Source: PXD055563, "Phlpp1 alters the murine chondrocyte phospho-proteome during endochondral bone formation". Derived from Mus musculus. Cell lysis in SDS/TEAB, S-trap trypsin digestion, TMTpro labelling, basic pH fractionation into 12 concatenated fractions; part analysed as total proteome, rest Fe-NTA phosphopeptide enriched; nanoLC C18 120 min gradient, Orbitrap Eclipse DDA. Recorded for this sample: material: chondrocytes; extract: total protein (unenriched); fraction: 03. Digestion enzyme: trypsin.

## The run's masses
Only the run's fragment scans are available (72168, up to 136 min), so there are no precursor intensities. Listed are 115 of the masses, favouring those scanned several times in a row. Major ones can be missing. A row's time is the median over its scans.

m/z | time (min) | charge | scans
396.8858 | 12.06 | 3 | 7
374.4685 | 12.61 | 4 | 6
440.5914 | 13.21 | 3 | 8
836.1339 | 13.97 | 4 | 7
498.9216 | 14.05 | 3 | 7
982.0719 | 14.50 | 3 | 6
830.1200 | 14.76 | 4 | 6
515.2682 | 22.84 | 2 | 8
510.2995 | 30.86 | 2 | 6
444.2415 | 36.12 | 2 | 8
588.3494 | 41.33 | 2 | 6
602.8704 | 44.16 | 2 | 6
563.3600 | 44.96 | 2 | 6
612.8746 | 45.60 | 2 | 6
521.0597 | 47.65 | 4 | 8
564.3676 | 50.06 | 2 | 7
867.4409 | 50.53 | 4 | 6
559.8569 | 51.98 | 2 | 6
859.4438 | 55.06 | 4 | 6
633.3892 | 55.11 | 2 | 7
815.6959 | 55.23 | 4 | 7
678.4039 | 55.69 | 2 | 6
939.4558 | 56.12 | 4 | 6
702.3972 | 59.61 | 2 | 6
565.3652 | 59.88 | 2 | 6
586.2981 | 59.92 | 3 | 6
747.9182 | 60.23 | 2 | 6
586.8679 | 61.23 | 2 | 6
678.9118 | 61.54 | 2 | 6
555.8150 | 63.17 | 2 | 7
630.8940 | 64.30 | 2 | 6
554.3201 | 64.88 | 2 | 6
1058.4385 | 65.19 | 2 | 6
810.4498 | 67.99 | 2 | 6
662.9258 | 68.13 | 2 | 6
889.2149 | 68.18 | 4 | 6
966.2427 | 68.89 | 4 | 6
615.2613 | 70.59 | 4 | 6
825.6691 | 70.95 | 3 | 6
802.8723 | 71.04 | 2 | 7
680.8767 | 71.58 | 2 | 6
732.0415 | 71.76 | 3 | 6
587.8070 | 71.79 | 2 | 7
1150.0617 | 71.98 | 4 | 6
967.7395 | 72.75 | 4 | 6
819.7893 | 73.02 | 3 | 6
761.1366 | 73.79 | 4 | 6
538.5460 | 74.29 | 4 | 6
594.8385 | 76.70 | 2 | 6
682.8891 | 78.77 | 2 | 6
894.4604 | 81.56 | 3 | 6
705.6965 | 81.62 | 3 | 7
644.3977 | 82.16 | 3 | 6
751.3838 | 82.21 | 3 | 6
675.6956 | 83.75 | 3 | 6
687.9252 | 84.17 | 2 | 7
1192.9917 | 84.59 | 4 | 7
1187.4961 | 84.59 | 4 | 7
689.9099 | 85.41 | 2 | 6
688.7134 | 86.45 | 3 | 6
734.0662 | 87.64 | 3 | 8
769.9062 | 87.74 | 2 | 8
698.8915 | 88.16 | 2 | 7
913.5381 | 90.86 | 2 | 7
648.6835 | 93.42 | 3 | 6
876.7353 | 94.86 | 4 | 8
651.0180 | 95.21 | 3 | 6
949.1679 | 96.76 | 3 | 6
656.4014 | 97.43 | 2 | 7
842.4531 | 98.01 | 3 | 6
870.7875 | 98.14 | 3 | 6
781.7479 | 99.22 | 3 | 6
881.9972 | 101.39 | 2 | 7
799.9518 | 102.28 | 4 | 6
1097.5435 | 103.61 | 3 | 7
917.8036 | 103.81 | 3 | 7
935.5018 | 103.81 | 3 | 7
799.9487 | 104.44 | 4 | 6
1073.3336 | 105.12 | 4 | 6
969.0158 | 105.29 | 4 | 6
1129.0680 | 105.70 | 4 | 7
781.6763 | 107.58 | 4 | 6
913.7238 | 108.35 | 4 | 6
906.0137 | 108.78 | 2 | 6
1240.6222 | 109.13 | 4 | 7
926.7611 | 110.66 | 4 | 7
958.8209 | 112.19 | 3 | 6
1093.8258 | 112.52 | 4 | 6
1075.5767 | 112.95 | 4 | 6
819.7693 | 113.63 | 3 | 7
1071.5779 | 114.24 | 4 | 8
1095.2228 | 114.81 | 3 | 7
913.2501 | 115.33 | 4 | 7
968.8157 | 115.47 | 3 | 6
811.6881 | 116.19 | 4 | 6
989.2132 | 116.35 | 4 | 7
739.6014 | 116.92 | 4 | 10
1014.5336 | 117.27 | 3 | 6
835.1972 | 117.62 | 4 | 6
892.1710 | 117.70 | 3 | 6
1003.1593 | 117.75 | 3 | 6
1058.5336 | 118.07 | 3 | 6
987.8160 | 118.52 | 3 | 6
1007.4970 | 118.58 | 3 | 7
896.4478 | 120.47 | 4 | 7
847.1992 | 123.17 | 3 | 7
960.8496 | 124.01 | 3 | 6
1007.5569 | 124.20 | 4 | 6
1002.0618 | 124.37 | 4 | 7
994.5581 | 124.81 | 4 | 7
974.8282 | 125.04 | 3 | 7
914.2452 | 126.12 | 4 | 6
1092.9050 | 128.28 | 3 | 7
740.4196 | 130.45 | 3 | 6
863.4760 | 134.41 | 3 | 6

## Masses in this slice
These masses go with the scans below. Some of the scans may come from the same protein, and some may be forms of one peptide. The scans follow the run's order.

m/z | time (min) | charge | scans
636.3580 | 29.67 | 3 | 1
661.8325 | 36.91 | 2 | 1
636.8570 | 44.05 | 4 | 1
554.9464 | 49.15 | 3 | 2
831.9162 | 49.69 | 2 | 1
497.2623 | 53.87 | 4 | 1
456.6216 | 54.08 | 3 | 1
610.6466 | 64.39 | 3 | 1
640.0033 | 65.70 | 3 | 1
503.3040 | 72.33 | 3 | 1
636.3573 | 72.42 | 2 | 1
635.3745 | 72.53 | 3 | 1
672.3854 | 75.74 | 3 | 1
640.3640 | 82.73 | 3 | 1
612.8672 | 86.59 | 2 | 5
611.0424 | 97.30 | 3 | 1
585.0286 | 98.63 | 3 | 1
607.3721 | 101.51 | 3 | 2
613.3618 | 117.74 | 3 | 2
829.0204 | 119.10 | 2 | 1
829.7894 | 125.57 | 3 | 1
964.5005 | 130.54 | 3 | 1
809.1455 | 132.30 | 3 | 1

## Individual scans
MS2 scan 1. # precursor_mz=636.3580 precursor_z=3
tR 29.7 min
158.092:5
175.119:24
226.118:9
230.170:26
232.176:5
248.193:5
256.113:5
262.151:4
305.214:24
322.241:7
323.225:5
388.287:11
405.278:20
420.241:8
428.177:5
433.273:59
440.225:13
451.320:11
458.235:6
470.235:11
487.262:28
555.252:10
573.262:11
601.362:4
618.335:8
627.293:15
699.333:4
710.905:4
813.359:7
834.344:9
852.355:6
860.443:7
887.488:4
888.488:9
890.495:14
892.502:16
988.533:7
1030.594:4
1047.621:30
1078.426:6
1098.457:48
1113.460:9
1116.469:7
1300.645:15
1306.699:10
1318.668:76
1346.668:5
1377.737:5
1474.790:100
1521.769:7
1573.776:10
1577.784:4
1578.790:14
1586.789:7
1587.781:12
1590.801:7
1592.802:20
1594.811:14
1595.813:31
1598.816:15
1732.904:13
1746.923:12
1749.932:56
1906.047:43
Assignment: (tmtpro)-QPAGSN(deam)QK(tmtpro)PQSR
Conf.: 98%
Source protein: Nucleolar and coiled-body phosphoprotein 1 (Nolc1, E9Q5C9)
Fragment ions:
* 1474.790 = y11+
* 433.273 = b1+
* 1047.621 = y6+
* 487.262 = y4+
* 305.214 = cleaved tag
* 175.119 = y1+
* 405.278 = a1+
* 470.235 = y4-NH3+
* 1306.699 = y9+
* 226.118 = int. PAG
* 860.443 = b6+
* 158.092 = y1-NH3+
* 428.177 = int. PAGSN(deam)
* 1377.737 = y10+
* 1030.594 = y6-NH3+
* 710.905 = b8++
* 601.362 = b3+
* 262.151 = y2+

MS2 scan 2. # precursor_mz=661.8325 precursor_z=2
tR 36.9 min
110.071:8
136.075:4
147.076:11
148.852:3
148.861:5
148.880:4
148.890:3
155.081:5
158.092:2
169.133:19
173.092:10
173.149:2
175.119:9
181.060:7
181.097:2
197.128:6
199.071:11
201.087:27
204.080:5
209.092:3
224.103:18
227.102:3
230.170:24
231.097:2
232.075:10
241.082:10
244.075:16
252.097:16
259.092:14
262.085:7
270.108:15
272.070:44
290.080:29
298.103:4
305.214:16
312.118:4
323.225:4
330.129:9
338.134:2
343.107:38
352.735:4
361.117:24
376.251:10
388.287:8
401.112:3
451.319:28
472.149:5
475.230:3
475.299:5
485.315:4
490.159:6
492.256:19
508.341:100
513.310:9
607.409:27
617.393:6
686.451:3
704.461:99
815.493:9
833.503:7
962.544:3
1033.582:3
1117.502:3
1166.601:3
Assignment: EC(cam)AEEPVGK(tmtpro)
Conf.: 99%
Source protein: Golgi apparatus protein 1 (Glg1, Q61543)
Fragment ions:
* 508.341 = y2+
* 704.461 = y4+
* 272.070 = b2-H2O+
* 343.107 = b3-H2O+
* 290.080 = b2+
* 451.319 = y1+
* 201.087 = int. AE
* 607.409 = y3+
* 361.117 = b3+
* 169.133 = int. PV-CO
* 305.214 = cleaved tag
* 259.092 = int. EE
* 173.092 = int. AE-CO
* 241.082 = int. EE-H2O
* 232.075 = int. C(cam)A
* 330.129 = int. AEE
* 815.493 = y5-H2O+
* 262.085 = a2+
* 833.503 = y5+
* 197.128 = int. PV
* 490.159 = b4+
* 204.080 = int. C(cam)A-CO
* 472.149 = b4-H2O+
* 312.118 = int. AEE-H2O
* 352.735 = y4++
* 227.102 = int. EP
* 209.092 = int. EP-H2O
* 962.544 = y6+
* 686.451 = y4-H2O+
* 1033.582 = y7+
* 231.097 = int. EE-CO

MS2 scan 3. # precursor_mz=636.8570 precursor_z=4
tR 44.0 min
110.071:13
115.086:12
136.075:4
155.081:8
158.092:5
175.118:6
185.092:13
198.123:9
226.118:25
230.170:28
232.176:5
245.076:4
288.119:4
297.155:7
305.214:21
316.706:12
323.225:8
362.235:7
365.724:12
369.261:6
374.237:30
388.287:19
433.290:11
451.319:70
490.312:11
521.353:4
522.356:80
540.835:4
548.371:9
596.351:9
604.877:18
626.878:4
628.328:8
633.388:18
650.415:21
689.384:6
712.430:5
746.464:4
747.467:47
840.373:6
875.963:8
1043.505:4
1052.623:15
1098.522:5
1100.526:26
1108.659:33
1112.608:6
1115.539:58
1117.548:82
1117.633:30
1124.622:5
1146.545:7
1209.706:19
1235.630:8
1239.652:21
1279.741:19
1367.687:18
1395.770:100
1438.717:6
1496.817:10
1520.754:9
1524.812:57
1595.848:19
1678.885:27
Assignment: (tmtpro)-K(tmtpro)QNETADEATTPQAK(tmtpro)
Conf.: 99%
Source protein: Nucleolar and coiled-body phosphoprotein 1 (Nolc1, E9Q5C9)
Fragment ions:
* 1395.770 = b7+
* 522.356 = y2+
* 451.319 = y1+
* 1524.812 = b8+
* 747.467 = y4+
* 1108.659 = b4+
* 374.237 = y4++
* 1678.885 = b10-H2O+
* 226.118 = int. PQ
* 650.415 = y3+
* 305.214 = cleaved tag
* 1595.848 = b9+
* 1209.706 = b5+
* 633.388 = y3-NH3+
* 365.724 = y4-NH3++
* 433.290 = b2++
* 490.312 = b3++
* 1496.817 = a8+
* 198.123 = int. PQ-CO
* 596.351 = b5-H2O++
* 297.155 = int. PQA
* 689.384 = b7-H2O++
* 369.261 = b1++
* 288.119 = int. TAD
* 245.076 = int. DE

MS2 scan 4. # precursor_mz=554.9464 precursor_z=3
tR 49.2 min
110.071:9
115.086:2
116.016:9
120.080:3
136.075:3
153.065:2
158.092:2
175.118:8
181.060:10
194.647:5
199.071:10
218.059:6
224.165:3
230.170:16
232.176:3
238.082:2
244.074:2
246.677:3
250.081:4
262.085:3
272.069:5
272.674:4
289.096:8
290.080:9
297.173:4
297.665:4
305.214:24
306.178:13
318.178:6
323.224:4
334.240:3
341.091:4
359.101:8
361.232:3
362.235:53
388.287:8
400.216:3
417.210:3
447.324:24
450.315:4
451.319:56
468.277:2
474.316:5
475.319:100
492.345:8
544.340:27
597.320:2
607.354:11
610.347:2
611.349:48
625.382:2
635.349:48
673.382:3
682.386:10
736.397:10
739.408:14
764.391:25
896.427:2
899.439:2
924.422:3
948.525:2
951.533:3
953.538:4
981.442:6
Assignment: (tmtpro)-GIC(cam)EC(cam)GAC(cam)K(tmtpro)
Conf.: 99%
Source protein: Integrin beta-1 (Itgb1, P09055)
Fragment ions:
* 475.319 = b2+
* 451.319 = y1+
* 362.235 = b1+
* 635.349 = b3+
* 611.349 = y2+
* 764.391 = b4+
* 447.324 = a2+
* 305.214 = cleaved tag
* 739.408 = y4+
* 306.178 = y2++
* 607.354 = a3+
* 736.397 = a4+
* 682.386 = y3+
* 290.080 = int. C(cam)E
* 289.096 = int. C(cam)GA
* 981.442 = b6+
* 218.059 = int. C(cam)G
* 272.069 = int. C(cam)E-H2O
* 297.665 = y2-NH3++
* 924.422 = b5+
* 334.240 = a1+
* 262.085 = int. C(cam)E-CO
* 899.439 = y5+
* 896.427 = a5+

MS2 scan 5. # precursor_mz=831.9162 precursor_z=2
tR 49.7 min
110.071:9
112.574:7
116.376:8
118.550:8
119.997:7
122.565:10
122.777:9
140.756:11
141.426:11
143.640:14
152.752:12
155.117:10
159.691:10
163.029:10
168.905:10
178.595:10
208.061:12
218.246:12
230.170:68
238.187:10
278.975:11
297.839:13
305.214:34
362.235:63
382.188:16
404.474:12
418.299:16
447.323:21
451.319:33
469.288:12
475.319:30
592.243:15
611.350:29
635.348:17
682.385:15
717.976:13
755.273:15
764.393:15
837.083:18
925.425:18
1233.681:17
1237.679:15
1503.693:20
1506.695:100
The same neutral mass as scan 4, at another charge. Shared peaks include that scan's b1+, b2+, b3+, b4+, y1+, y2+ and y3+.
Assignment: (tmtpro)-GIC(cam)EC(cam)GAC(cam)K(tmtpro)
Conf.: 99%
Source protein: Integrin beta-1 (Itgb1, P09055)
Fragment ions:
* 362.235 = b1+
* 305.214 = cleaved tag
* 451.319 = y1+
* 475.319 = b2+
* 611.350 = y2+
* 447.323 = a2+
* 635.348 = b3+
* 682.385 = y3+
* 764.393 = b4+

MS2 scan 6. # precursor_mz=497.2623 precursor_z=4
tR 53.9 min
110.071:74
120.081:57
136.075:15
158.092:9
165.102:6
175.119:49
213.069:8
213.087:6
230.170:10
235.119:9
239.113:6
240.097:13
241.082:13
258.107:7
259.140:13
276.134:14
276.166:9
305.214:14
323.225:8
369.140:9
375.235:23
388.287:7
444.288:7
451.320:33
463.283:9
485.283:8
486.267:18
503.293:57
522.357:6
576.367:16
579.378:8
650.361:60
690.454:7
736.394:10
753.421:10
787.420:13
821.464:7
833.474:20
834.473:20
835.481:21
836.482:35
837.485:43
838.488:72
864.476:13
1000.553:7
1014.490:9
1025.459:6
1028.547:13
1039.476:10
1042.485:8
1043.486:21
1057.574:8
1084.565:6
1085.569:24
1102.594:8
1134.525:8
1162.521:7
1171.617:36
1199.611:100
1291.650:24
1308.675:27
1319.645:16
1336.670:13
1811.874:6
Assignment: (tmtpro)-RYEFQGNHFQVTR
Conf.: 99%
Source protein: Dipeptidyl peptidase 3 (Dpp3, Q99KK7)
Fragment ions:
* 1199.611 = b7+
* 110.071 = imm(H)
* 650.361 = y5+
* 120.081 = imm(F)
* 503.293 = y4+
* 175.119 = y1+
* 1171.617 = a7+
* 1308.675 = a8+
* 1085.569 = b6+
* 375.235 = y3+
* 486.267 = y4-NH3+
* 1319.645 = b8-NH3+
* 136.075 = imm(Y)
* 305.214 = cleaved tag
* 276.134 = int. FQ
* 1336.670 = b8+
* 259.140 = y2-NH3+
* 787.420 = y6+
* 1028.547 = b5+
* 753.421 = b3+
* 736.394 = b3-NH3+
* 158.092 = y1-NH3+
* 276.166 = y2+
* 485.283 = y4-H2O+
* 1057.574 = a6+
* 1000.553 = a5+

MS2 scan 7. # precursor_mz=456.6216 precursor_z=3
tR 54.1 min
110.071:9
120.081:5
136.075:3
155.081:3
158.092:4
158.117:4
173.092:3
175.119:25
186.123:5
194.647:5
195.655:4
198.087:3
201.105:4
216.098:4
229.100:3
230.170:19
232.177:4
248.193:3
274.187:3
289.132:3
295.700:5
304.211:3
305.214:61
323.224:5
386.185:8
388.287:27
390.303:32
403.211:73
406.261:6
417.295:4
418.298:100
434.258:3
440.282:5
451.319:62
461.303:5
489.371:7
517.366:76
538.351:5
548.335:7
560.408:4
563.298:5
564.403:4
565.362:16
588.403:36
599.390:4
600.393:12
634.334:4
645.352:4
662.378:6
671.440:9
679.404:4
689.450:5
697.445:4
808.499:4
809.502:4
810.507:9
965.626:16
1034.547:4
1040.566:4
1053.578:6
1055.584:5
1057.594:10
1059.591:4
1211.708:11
Assignment: (tmtpro)-IVATNNK(tmtpro)
Conf.: 99%
Source protein: Thioredoxin reductase 1, cytoplasmic (Txnrd1, Q9JMH6)
Fragment ions:
* 418.298 = b1+
* 517.366 = b2+
* 451.319 = y1+
* 305.214 = cleaved tag
* 588.403 = b3+
* 390.303 = a1+
* 565.362 = y2+
* 671.440 = b4-H2O+
* 548.335 = y2-NH3+
* 489.371 = a2+
* 662.378 = y3-NH3+
* 689.450 = b4+
* 560.408 = a3+
* 679.404 = y3+
* 216.098 = int. TN
* 155.081 = int. AT-H2O
* 198.087 = int. TN-H2O
* 173.092 = int. AT

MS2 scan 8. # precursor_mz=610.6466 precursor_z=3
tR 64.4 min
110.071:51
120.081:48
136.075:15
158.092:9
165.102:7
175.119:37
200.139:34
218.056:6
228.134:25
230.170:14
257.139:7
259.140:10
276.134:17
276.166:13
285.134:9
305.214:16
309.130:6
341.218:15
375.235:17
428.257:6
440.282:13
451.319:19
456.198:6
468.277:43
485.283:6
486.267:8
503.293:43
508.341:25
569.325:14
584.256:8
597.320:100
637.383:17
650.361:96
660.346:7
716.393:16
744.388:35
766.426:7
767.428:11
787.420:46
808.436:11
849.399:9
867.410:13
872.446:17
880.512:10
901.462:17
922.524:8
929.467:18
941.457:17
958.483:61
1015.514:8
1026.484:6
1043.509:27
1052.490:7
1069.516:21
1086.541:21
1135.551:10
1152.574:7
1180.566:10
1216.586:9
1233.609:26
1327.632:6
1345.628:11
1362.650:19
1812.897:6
Against scan 6, this peptide measures about 156.10 Da lighter. The peaks in common include scan 6's y1+, y2+, y3+, y4+, y5+ and y6+. Moved by the same mass: that scan's b3+ to 597.320 (b2+ here), b5+ to 872.446 (b4+ here), b6+ to 929.467 (b5+ here), b7+ to 1043.509 (b6+ here), b8+ to 1180.566 (b7+ here).
Assignment: (tmtpro)-YEFQGNHFQVTR
Conf.: 99%
Source protein: Dipeptidyl peptidase 3 (Dpp3, Q99KK7)
Fragment ions:
* 597.320 = b2+
* 650.361 = y5+
* 958.483 = y8+
* 110.071 = imm(H)
* 120.081 = imm(F)
* 787.420 = y6+
* 503.293 = y4+
* 468.277 = b1+
* 175.119 = y1+
* 744.388 = b3+
* 200.139 = int. QV-CO
* 1043.509 = b6+
* 1233.609 = y10+
* 228.134 = int. QV
* 1069.516 = y9-NH3+
* 1086.541 = y9+
* 1362.650 = y11+
* 929.467 = b5+
* 276.134 = int. FQ
* 941.457 = y8-NH3+
* 901.462 = y7+
* 375.235 = y3+
* 872.446 = b4+
* 305.214 = cleaved tag
* 716.393 = a3+
* 136.075 = imm(Y)
* 569.325 = a2+
* 276.166 = y2+
* 440.282 = a1+
* 1345.628 = y11-NH3+
* 259.140 = y2-NH3+
* 1180.566 = b7+
* 285.134 = int. HF
* 158.092 = y1-NH3+
* 1216.586 = y10-NH3+
* 1015.514 = a6+
* 486.267 = y4-NH3+
* 1152.574 = a7+
* 257.139 = int. HF-CO
* 485.283 = y4-H2O+
* 1327.632 = b8+
* 1026.484 = b6-NH3+
* 309.130 = int. GNH
* 456.198 = int. GNHF

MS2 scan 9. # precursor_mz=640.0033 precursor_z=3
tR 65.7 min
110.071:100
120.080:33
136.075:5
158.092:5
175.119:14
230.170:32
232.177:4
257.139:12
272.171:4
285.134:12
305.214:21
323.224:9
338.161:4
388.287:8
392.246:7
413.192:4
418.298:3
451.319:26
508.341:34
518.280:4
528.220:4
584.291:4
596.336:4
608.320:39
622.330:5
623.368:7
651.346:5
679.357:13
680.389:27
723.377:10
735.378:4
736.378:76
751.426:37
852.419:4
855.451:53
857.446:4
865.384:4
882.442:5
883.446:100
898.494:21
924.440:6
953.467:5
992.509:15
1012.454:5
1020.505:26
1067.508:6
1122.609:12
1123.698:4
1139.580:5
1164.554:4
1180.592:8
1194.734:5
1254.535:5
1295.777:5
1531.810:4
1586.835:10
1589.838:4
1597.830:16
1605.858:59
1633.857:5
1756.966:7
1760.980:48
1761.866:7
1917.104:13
Assignment: (tmtpro)-STDAGFHFAGDGK(tmtpro)
Conf.: 99%
Source protein: Integrin beta-1 (Itgb1, P09055)
Fragment ions:
* 110.071 = imm(H)
* 883.446 = b6+
* 736.378 = b5+
* 855.451 = a6+
* 608.320 = b3+
* 751.426 = y5+
* 508.341 = y2+
* 120.080 = imm(F)
* 680.389 = y4+
* 451.319 = y1+
* 1020.505 = b7+
* 898.494 = y6+
* 305.214 = cleaved tag
* 992.509 = a7+
* 679.357 = b4+
* 257.139 = int. FH-CO
* 285.134 = int. FH
* 623.368 = y3+
* 392.246 = b1+
* 584.291 = b8++
* 413.192 = int. AGFH
* 518.280 = y7++

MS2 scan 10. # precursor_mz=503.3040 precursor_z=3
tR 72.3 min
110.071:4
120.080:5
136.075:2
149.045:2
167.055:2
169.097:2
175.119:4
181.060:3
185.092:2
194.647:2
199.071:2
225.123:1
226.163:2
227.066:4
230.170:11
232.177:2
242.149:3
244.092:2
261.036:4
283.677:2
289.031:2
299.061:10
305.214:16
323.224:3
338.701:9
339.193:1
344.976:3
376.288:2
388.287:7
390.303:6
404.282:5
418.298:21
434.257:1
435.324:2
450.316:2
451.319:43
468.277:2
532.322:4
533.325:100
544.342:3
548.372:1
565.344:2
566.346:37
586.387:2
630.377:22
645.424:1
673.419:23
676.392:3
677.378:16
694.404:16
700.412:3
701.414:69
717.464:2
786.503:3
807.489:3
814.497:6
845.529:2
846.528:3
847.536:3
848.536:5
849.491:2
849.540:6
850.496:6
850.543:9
Assignment: (tmtpro)-LDPALQDK(tmtpro)
Conf.: 99%
Source protein: Golgi apparatus protein 1 (Glg1, Q61543)
Fragment ions:
* 533.325 = b2+
* 701.414 = b4+
* 451.319 = y1+
* 566.346 = y2+
* 673.419 = a4+
* 630.377 = b3+
* 418.298 = b1+
* 305.214 = cleaved tag
* 677.378 = y3-NH3+
* 694.404 = y3+
* 338.701 = y3-H2O++
* 814.497 = b5+
* 390.303 = a1+
* 676.392 = y3-H2O+
* 807.489 = y4+
* 786.503 = a5+
* 242.149 = int. LQ
* 226.163 = y1++
* 283.677 = y2++
* 244.092 = int. QD
* 169.097 = int. PA
* 339.193 = y3-NH3++

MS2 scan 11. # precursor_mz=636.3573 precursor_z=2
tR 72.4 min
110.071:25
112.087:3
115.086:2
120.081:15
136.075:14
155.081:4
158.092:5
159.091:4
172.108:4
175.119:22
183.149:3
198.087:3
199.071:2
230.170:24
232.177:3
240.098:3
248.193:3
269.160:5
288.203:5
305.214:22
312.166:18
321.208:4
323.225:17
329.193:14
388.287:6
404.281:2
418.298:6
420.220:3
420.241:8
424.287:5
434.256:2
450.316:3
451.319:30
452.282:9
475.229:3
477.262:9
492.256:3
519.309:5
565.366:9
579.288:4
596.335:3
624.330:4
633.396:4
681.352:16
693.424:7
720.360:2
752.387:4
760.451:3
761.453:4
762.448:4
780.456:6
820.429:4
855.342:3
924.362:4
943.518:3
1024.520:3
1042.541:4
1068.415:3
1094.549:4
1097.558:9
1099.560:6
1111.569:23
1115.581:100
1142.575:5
Assignment: (tmtpro)-FLQSYPGR
Conf.: 99%
Source protein: Protein CASP (Cux1, P70403)
Fragment ions:
* 305.214 = cleaved tag
* 175.119 = y1+
* 312.166 = y3-NH3+
* 120.081 = imm(F)
* 136.075 = imm(Y)
* 329.193 = y3+
* 452.282 = b1+
* 565.366 = b2+
* 693.424 = b3+
* 780.456 = b4+
* 424.287 = a1+
* 158.092 = y1-NH3+
* 762.448 = b4-H2O+
* 820.429 = y7+
* 579.288 = y5+
* 492.256 = y4+
* 475.229 = y4-NH3+
* 112.087 = imm(R-NH3)
* 943.518 = b5+

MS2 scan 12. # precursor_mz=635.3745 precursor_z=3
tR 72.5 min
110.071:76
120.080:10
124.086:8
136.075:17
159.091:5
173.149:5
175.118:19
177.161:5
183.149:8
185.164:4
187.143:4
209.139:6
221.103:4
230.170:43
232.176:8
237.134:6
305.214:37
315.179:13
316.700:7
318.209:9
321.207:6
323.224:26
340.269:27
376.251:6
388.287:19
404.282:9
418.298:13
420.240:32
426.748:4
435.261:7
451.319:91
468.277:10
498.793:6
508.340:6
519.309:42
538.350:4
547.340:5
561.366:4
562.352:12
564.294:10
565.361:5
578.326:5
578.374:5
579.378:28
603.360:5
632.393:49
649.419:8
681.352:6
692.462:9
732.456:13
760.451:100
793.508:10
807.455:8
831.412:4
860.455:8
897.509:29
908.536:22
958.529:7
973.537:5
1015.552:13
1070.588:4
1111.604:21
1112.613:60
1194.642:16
Assignment: (tmtpro)-DVLQHVDTIQK(tmtpro)
Conf.: 99%
Source protein: Monoglyceride lipase (Mgll, O35678)
Fragment ions:
* 760.451 = b4+
* 451.319 = y1+
* 110.071 = imm(H)
* 632.393 = b3+
* 519.309 = b2+
* 305.214 = cleaved tag
* 420.240 = b1+
* 897.509 = b5+
* 579.378 = y2+
* 908.536 = y5+
* 1111.604 = b7+
* 1194.642 = b8-H2O+
* 732.456 = a4+
* 562.352 = y2-NH3+
* 793.508 = y4+
* 692.462 = y3+
* 498.793 = b6++
* 237.134 = int. HV
* 209.139 = int. HV-CO
* 561.366 = y2-H2O+

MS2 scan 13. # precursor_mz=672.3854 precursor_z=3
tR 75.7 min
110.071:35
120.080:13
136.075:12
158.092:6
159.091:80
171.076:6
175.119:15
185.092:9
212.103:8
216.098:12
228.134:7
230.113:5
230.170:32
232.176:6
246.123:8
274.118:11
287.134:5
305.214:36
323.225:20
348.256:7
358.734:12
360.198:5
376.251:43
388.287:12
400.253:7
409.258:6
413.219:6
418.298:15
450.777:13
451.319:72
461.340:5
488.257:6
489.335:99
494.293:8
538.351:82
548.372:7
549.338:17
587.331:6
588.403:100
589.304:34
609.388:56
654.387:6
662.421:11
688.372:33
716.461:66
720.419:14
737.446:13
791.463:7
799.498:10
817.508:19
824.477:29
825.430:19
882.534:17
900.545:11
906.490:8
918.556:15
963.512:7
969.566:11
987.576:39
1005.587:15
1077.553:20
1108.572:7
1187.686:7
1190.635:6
Assignment: (tmtpro)-LMLPEEPPSAPPK(tmtpro) picked at isotope +1
Conf.: 70%
Other candidates: anything else, 30%
Source protein: Protein sidekick-1 (Sdk1, Q3UH53), if the peptide is right
Fragment ions:
* 451.319 = y1+
* 716.461 = y4+
* 305.214 = cleaved tag
* 549.338 = b2+
* 882.534 = y6-H2O+
* 418.298 = b1+
* 450.777 = y6++
* 358.734 = y4++
* 662.421 = b3+
* 900.545 = y6+
* 548.372 = y2+

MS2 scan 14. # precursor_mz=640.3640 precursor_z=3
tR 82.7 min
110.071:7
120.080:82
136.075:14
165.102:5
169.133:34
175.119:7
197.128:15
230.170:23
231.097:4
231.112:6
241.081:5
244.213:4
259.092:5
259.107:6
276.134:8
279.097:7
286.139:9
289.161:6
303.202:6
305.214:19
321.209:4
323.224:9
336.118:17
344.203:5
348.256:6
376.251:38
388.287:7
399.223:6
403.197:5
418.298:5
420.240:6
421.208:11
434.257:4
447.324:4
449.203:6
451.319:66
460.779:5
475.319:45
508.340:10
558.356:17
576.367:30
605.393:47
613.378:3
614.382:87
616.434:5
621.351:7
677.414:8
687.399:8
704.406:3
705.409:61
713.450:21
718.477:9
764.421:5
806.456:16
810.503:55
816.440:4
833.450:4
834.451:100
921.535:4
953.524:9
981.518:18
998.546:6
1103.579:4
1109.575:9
Assignment: (tmtpro)-AVTEEFQPVYK(tmtpro)
Conf.: 99%
Source protein: Integrin beta-1 (Itgb1, P09055)
Fragment ions:
* 834.451 = b5+
* 614.382 = y2+
* 120.080 = imm(F)
* 451.319 = y1+
* 705.409 = b4+
* 810.503 = y4+
* 475.319 = b2+
* 376.251 = b1+
* 169.133 = int. PV-CO
* 576.367 = b3+
* 713.450 = y3+
* 305.214 = cleaved tag
* 981.518 = b6+
* 558.356 = b3-H2O+
* 806.456 = a5+
* 197.128 = int. PV
* 136.075 = imm(Y)
* 1109.575 = b7+
* 953.524 = a6+
* 687.399 = b4-H2O+
* 677.414 = a4+
* 276.134 = int. FQ
* 348.256 = a1+
* 259.092 = int. EE
* 241.081 = int. EE-H2O
* 231.097 = int. TE
* 921.535 = y5-NH3+
* 447.324 = a2+
* 816.440 = b5-H2O+

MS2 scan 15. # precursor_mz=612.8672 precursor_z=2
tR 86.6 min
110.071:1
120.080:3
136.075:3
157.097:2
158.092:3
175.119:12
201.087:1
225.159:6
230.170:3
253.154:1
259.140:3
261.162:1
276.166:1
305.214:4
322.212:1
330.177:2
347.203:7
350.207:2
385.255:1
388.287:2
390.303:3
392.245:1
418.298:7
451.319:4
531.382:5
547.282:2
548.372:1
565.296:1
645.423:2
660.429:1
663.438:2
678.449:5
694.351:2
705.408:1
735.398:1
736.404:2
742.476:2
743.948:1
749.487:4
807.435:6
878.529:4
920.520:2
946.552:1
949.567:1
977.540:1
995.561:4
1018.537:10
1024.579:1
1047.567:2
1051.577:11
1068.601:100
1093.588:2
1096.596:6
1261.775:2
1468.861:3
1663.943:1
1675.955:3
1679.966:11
Assignment: (tmtpro)-ILFAEATR
Conf.: 99%
Source protein: 26S proteasome non-ATPase regulatory subunit 8 (Psmd8, Q9CX56)
Fragment ions:
* 175.119 = y1+
* 418.298 = b1+
* 347.203 = y3+
* 807.435 = y7+
* 531.382 = b2+
* 678.449 = b3+
* 749.487 = b4+
* 305.214 = cleaved tag
* 878.529 = b5+
* 390.303 = a1+
* 158.092 = y1-NH3+
* 120.080 = imm(F)
* 259.140 = y2-NH3+
* 694.351 = y6+
* 547.282 = y5+
* 330.177 = y3-NH3+
* 949.567 = b6+
* 276.166 = y2+

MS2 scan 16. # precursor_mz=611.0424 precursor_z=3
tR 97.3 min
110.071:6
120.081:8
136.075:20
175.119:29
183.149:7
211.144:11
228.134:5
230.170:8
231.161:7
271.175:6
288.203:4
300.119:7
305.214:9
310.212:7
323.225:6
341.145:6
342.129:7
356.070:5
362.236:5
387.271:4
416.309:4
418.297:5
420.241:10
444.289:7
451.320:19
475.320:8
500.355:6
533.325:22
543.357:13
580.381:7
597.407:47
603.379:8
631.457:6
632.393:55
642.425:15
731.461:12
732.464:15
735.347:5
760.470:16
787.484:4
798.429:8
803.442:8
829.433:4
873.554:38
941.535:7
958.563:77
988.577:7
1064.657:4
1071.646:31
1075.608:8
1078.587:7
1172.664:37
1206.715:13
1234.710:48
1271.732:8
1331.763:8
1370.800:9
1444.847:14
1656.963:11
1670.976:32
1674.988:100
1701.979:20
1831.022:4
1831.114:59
Assignment: (tmtpro)-RVVPSDLYPLVLR
Conf.: 99%
Source protein: Nucleolar and coiled-body phosphoprotein 1 (Nolc1, E9Q5C9)
Fragment ions:
* 958.563 = b6+
* 1831.114 = parent+
* 1234.710 = b8+
* 597.407 = y5+
* 873.554 = y7+
* 1172.664 = y10+
* 1071.646 = b7+
* 175.119 = y1+
* 136.075 = imm(Y)
* 760.470 = y6+
* 642.425 = b3-NH3+
* 1444.847 = b10+
* 543.357 = b2-NH3+
* 1206.715 = a8+
* 211.144 = int. PL
* 1370.800 = y12+
* 305.214 = cleaved tag
* 1331.763 = b9+
* 1075.608 = y9+
* 1271.732 = y11+
* 988.577 = y8+
* 310.212 = int. PLV
* 300.119 = int. PSD
* 941.535 = b6-NH3+
* 183.149 = int. PL-CO
* 580.381 = y5-NH3+
* 231.161 = b1++
* 631.457 = a3+
* 271.175 = y2-NH3+
* 500.355 = y4+
* 387.271 = y3+
* 288.203 = y2+

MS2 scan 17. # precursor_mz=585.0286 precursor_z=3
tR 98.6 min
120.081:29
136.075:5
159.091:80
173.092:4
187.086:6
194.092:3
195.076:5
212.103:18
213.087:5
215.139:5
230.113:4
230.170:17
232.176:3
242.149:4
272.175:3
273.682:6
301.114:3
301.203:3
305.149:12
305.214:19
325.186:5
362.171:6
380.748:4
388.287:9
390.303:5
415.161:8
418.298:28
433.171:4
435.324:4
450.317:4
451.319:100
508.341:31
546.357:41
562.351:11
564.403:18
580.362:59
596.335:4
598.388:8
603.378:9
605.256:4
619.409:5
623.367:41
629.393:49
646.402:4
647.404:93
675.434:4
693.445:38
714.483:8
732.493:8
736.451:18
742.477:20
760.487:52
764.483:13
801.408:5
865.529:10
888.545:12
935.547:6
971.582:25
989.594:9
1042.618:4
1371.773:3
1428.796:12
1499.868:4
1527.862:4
Assignment: (tmtpro)-LQTLQTALEK(tmtpro)
Conf.: 99%
Source protein: Protein CASP (Cux1, P70403)
Fragment ions:
* 451.319 = y1+
* 647.404 = b3+
* 580.362 = y2+
* 760.487 = b4+
* 629.393 = b3-H2O+
* 546.357 = b2+
* 693.445 = y3+
* 418.298 = b1+
* 971.582 = b6-H2O+
* 742.477 = b4-H2O+
* 305.214 = cleaved tag
* 212.103 = int. QT-H2O
* 764.483 = y4+
* 888.545 = b5+
* 562.351 = y2-H2O+
* 865.529 = y5+
* 989.594 = b6+
* 732.493 = a4+
* 619.409 = a3+
* 215.139 = int. TL
* 390.303 = a1+
* 1042.618 = b7-H2O+
* 230.113 = int. QT
* 173.092 = int. TA
* 242.149 = int. LQ
* 675.434 = y3-H2O+

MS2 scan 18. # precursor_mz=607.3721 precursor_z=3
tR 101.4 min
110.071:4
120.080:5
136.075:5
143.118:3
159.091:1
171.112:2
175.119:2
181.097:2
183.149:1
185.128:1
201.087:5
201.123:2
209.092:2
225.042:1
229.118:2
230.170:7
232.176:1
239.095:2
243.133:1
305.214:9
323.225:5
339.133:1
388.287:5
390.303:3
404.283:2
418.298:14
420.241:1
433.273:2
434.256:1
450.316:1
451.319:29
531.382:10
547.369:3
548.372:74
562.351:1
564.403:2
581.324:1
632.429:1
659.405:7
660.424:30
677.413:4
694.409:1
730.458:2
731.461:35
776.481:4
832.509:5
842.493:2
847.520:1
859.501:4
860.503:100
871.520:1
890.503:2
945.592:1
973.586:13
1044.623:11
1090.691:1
Assignment: (tmtpro)-ILEAELAVEPK(tmtpro)
Conf.: 99%
Source protein: Retinoic acid receptor RXR-gamma (Rxrg, P28705) (or a close relative)
Fragment ions:
* 860.503 = b5+
* 548.372 = y2+
* 731.461 = b4+
* 660.424 = b3+
* 451.319 = y1+
* 418.298 = b1+
* 973.586 = b6+
* 1044.623 = b7+
* 531.382 = b2+
* 305.214 = cleaved tag
* 659.405 = y3-H2O+
* 201.087 = int. EA
* 832.509 = a5+
* 677.413 = y3+
* 776.481 = y4+
* 390.303 = a1+
* 143.118 = int. AV-CO
* 201.123 = int. VE-CO
* 171.112 = int. AV
* 229.118 = int. VE
* 842.493 = b5-H2O+
* 847.520 = y5+
* 243.133 = int. LE
* 945.592 = a6+
* 185.128 = int. LA
* 632.429 = a3+

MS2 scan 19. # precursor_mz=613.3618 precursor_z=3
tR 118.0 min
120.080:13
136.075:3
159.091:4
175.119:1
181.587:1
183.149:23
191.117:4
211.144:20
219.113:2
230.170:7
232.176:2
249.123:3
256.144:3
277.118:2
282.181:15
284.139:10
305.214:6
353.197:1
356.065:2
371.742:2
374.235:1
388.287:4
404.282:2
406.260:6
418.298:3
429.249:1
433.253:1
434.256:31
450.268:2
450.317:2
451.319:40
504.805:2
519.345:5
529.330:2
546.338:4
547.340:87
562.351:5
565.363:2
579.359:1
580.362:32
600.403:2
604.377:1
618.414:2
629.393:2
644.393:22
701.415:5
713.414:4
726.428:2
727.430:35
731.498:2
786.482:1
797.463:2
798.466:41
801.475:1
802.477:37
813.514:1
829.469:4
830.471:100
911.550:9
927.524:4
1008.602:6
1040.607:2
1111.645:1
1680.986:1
Assignment: (tmtpro)-ELPWPLAFEK(tmtpro)
Conf.: 99%
Source protein: Dipeptidyl peptidase 3 (Dpp3, Q99KK7)
Fragment ions:
* 830.471 = b4+
* 547.340 = b2+
* 798.466 = y4+
* 451.319 = y1+
* 802.477 = a4+
* 727.430 = y3+
* 580.362 = y2+
* 434.256 = b1+
* 183.149 = int. LP-CO
* 644.393 = b3+
* 211.144 = int. LP
* 282.181 = int. PLA
* 120.080 = imm(F)
* 284.139 = int. PW
* 911.550 = y5+
* 305.214 = cleaved tag
* 406.260 = a1+
* 1008.602 = y6+
* 519.345 = a2+
* 562.351 = y2-H2O+
* 191.117 = int. AF-CO
* 927.524 = b5+
* 159.091 = imm(W)
* 249.123 = int. FE-CO
* 256.144 = int. PW-CO
* 504.805 = y6++
* 277.118 = int. FE
* 219.113 = int. AF
* 529.330 = b2-H2O+
* 1040.607 = b6+
* 429.249 = int. PLAF
* 1111.645 = b7+

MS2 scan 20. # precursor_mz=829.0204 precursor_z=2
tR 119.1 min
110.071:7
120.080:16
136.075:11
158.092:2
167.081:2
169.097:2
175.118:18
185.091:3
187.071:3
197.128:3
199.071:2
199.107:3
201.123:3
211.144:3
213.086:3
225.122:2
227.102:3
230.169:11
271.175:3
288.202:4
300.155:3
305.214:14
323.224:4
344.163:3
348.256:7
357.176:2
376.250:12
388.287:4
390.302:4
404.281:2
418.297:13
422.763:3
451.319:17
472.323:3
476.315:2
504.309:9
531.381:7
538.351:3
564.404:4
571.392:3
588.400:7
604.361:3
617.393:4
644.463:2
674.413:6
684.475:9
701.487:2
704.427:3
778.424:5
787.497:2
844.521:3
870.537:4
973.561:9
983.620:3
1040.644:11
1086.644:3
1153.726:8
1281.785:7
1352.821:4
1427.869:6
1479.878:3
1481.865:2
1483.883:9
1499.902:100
Assignment: (tmtpro)-AQLGLGEIVLAIR
Conf.: 99%
Source protein: Tetratricopeptide repeat protein 33 (Ttc33, Q9D6K7)
Fragment ions:
* 175.118 = y1+
* 305.214 = cleaved tag
* 376.250 = b1+
* 1040.644 = y10+
* 973.561 = b7+
* 504.309 = b2+
* 684.475 = y6+
* 1153.726 = y11+
* 348.256 = a1+
* 1281.785 = y12+
* 674.413 = b4+
* 617.393 = b3+
* 870.537 = y8+
* 288.202 = y2+
* 300.155 = int. LGE
* 271.175 = y2-NH3+
* 1086.644 = b8+
* 844.521 = b6+
* 472.323 = y4+
* 571.392 = y5+
* 983.620 = y9+
* 158.092 = y1-NH3+
* 357.176 = int. GLGE
* 787.497 = b5+
* 476.315 = a2+

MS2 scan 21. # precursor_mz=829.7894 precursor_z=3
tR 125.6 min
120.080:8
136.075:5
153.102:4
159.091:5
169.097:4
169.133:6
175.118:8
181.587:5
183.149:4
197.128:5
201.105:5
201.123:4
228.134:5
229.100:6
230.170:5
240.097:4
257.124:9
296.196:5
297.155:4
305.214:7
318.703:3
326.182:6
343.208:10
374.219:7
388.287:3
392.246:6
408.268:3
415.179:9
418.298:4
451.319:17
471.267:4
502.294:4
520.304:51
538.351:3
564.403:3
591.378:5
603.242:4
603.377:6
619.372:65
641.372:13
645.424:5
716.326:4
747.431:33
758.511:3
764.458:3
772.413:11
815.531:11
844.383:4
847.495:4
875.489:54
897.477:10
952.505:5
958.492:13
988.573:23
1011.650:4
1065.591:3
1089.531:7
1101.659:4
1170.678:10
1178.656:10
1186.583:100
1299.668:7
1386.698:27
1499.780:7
Assignment: (tmtpro)-SQVQQLISLPMWMGLQPAR
Conf.: 99%
Source protein: RNA helicase aquarius (Aqr, Q8CFQ3)
Fragment ions:
* 1186.583 = y10+
* 619.372 = b3+
* 875.489 = b5+
* 520.304 = b2+
* 747.431 = b4+
* 1386.698 = y12+
* 988.573 = b6+
* 641.372 = y6+
* 958.492 = y8+
* 772.413 = y7+
* 343.208 = y3+
* 1170.678 = b8-H2O+
* 415.179 = int. PMW
* 257.124 = int. QQ
* 175.118 = y1+
* 1499.780 = y13+
* 305.214 = cleaved tag
* 1089.531 = y9+
* 1299.668 = y11+
* 392.246 = b1+
* 326.182 = y3-NH3+
* 229.100 = int. PM
* 159.091 = imm(W)
* 228.134 = int. QV
* 591.378 = a3+
* 201.105 = int. PM-CO
* 471.267 = y4+
* 201.123 = int. IS
* 297.155 = int. QPA
* 502.294 = b2-H2O+
* 716.326 = int. PMWMGL
* 603.242 = int. PMWMG
* 169.097 = int. PA
* 1101.659 = b7+
* 847.495 = a5+
Probably co-isolated: (tmtpro)-IINLGPVMLISEEQPAQPALPIQPEGTR (4+), giving b3+ 645.424, b4+ 758.511, b5+ 815.531, y8+ 897.477, b7+ 1011.650, y11+ 1178.656

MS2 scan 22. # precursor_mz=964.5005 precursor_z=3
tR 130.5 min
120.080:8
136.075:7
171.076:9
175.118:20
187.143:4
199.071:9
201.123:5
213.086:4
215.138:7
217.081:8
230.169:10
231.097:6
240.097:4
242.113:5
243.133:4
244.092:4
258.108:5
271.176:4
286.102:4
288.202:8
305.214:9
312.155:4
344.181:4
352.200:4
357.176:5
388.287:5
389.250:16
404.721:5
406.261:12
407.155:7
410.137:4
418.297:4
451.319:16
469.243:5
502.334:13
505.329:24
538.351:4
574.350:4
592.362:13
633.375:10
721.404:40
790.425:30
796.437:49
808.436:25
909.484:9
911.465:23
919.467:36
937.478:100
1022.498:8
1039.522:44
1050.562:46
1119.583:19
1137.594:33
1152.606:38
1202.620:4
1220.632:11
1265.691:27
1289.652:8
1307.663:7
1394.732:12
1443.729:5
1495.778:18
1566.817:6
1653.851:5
Assignment: (tmtpro)-TVSESELSTSATELLQDYMLTLR
Conf.: 99%
Source protein: Cerebral cavernous malformations protein 2 homolog (Ccm2, Q8K2Y9)
Fragment ions:
* 937.478 = b6+
* 796.437 = y6+
* 1050.562 = b7+
* 1039.522 = y8+
* 721.404 = b4+
* 1152.606 = y9+
* 919.467 = b6-H2O+
* 1137.594 = b8+
* 790.425 = b5-H2O+
* 1265.691 = y10+
* 808.436 = b5+
* 505.329 = b2+
* 911.465 = y7+
* 175.118 = y1+
* 1119.583 = b8-H2O+
* 1495.778 = y12+
* 389.250 = y3+
* 502.334 = y4+
* 592.362 = b3+
* 1394.732 = y11+
* 406.261 = b1+
* 1220.632 = b9-H2O+
* 633.375 = y5+
* 199.071 = int. SE-H2O
* 909.484 = a6+
* 305.214 = cleaved tag
* 217.081 = int. SE
* 1022.498 = y8-NH3+
* 288.202 = y2+
* 1307.663 = b10-H2O+
* 136.075 = imm(Y)
* 407.155 = int. QDY
* 215.138 = int. LT
* 1566.817 = y13+
* 231.097 = int. TE
* 1653.851 = y14+
* 201.123 = int. LS
* 357.176 = int. LQD
* 271.176 = y2-NH3+
* 574.350 = b3-H2O+
* 243.133 = int. EL
* 410.137 = int. DYM
* 213.086 = int. TE-H2O
* 244.092 = int. QD
* 187.143 = int. LT-CO
* 344.181 = int. TEL

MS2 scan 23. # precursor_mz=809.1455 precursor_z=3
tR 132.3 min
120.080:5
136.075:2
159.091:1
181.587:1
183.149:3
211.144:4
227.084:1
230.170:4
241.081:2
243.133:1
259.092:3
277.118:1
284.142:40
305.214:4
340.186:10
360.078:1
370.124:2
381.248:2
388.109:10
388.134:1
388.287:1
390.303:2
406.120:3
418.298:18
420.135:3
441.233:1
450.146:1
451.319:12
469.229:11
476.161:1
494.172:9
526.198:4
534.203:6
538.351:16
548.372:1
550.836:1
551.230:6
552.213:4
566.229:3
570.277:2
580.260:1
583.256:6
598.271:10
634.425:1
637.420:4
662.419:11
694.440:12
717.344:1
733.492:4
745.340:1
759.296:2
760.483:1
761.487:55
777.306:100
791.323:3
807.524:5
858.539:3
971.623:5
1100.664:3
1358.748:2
Assignment: (tmtpro)-LPFVPLEEEFILGVSK(tmtpro)
Conf.: 99%
Source protein: Integrin beta-1-binding protein 1 (Itgb1bp1, O35671)
Fragment ions:
* 761.487 = b4+
* 418.298 = b1+
* 538.351 = y2+
* 694.440 = y4+
* 451.319 = y1+
* 469.229 = int. PLEE
* 662.419 = b3+
* 598.271 = int. PLEEE
* 340.186 = int. PLE
* 971.623 = b6+
* 120.080 = imm(F)
* 807.524 = y5+
* 733.492 = a4+
* 637.420 = y3+
* 305.214 = cleaved tag
* 858.539 = b5+
* 1100.664 = b7+
* 1358.748 = b9+
* 390.303 = a1+
* 370.124 = int. EEE-H2O
* 388.134 = int. EEE
* 634.425 = a3+
* 745.340 = int. PLEEEF

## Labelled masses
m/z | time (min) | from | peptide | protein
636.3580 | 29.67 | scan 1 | (tmtpro)-QPAGSN(deam)QK(tmtpro)PQSR | Nolc1
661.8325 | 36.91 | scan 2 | EC(cam)AEEPVGK(tmtpro) | Glg1
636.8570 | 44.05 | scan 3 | (tmtpro)-K(tmtpro)QNETADEATTPQAK(tmtpro) | Nolc1
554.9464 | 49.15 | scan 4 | (tmtpro)-GIC(cam)EC(cam)GAC(cam)K(tmtpro) | Itgb1
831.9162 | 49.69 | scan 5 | (tmtpro)-GIC(cam)EC(cam)GAC(cam)K(tmtpro) | Itgb1
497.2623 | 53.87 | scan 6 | (tmtpro)-RYEFQGNHFQVTR | Dpp3
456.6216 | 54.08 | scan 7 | (tmtpro)-IVATNNK(tmtpro) | Txnrd1
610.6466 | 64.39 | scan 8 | (tmtpro)-YEFQGNHFQVTR | Dpp3
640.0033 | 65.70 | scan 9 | (tmtpro)-STDAGFHFAGDGK(tmtpro) | Itgb1
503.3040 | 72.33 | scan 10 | (tmtpro)-LDPALQDK(tmtpro) | Glg1
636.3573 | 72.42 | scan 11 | (tmtpro)-FLQSYPGR | Cux1
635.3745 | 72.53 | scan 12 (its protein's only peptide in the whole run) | (tmtpro)-DVLQHVDTIQK(tmtpro) | Mgll (rests on one peptide)
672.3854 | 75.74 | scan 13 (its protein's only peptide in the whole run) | (tmtpro)-LMLPEEPPSAPPK(tmtpro) picked at isotope +1 (uncertain) | Sdk1, if the peptide is right (rests on one peptide)
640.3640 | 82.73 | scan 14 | (tmtpro)-AVTEEFQPVYK(tmtpro) | Itgb1
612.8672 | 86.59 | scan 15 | (tmtpro)-ILFAEATR | Psmd8
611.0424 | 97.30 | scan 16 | (tmtpro)-RVVPSDLYPLVLR | Nolc1
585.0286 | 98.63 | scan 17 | (tmtpro)-LQTLQTALEK(tmtpro) | Cux1
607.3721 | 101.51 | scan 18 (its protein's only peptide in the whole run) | (tmtpro)-ILEAELAVEPK(tmtpro) | Rxrg (or a close relative) (rests on one peptide)
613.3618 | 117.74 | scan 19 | (tmtpro)-ELPWPLAFEK(tmtpro) | Dpp3
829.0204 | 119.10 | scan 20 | (tmtpro)-AQLGLGEIVLAIR | Ttc33
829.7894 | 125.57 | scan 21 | (tmtpro)-SQVQQLISLPMWMGLQPAR | Aqr
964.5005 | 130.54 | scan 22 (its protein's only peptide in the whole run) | (tmtpro)-TVSESELSTSATELLQDYMLTLR | Ccm2 (rests on one peptide)
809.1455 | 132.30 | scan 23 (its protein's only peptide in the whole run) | (tmtpro)-LPFVPLEEEFILGVSK(tmtpro) | Itgb1bp1 (rests on one peptide)

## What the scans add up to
- Scans 1, 3 and 16: 3 peptides of Nucleolar and coiled-body phosphoprotein 1 (Nolc1, E9Q5C9). These scans cover residues 8-20, 414-425 and 590-604 of its 702 residues.
- Scans 2 and 10: 2 peptides of Golgi apparatus protein 1 (Glg1, Q61543). These scans cover residues 185-193 and 627-634 of its 1175 residues.
- Scans 4, 5, 9 and 14: 3 peptides of Integrin beta-1 (Itgb1, P09055). These scans cover residues 277-289, 336-346 and 611-619 of its 798 residues.
- Scans 6, 8 and 19: 3 peptides of Dipeptidyl peptidase 3 (Dpp3, Q99KK7). These scans cover residues 236-248 and 356-365 of its 738 residues.
- Scans 11 and 17: 2 peptides of Protein CASP (Cux1, P70403). These scans cover residues 208-217 and 553-560 of its 678 residues.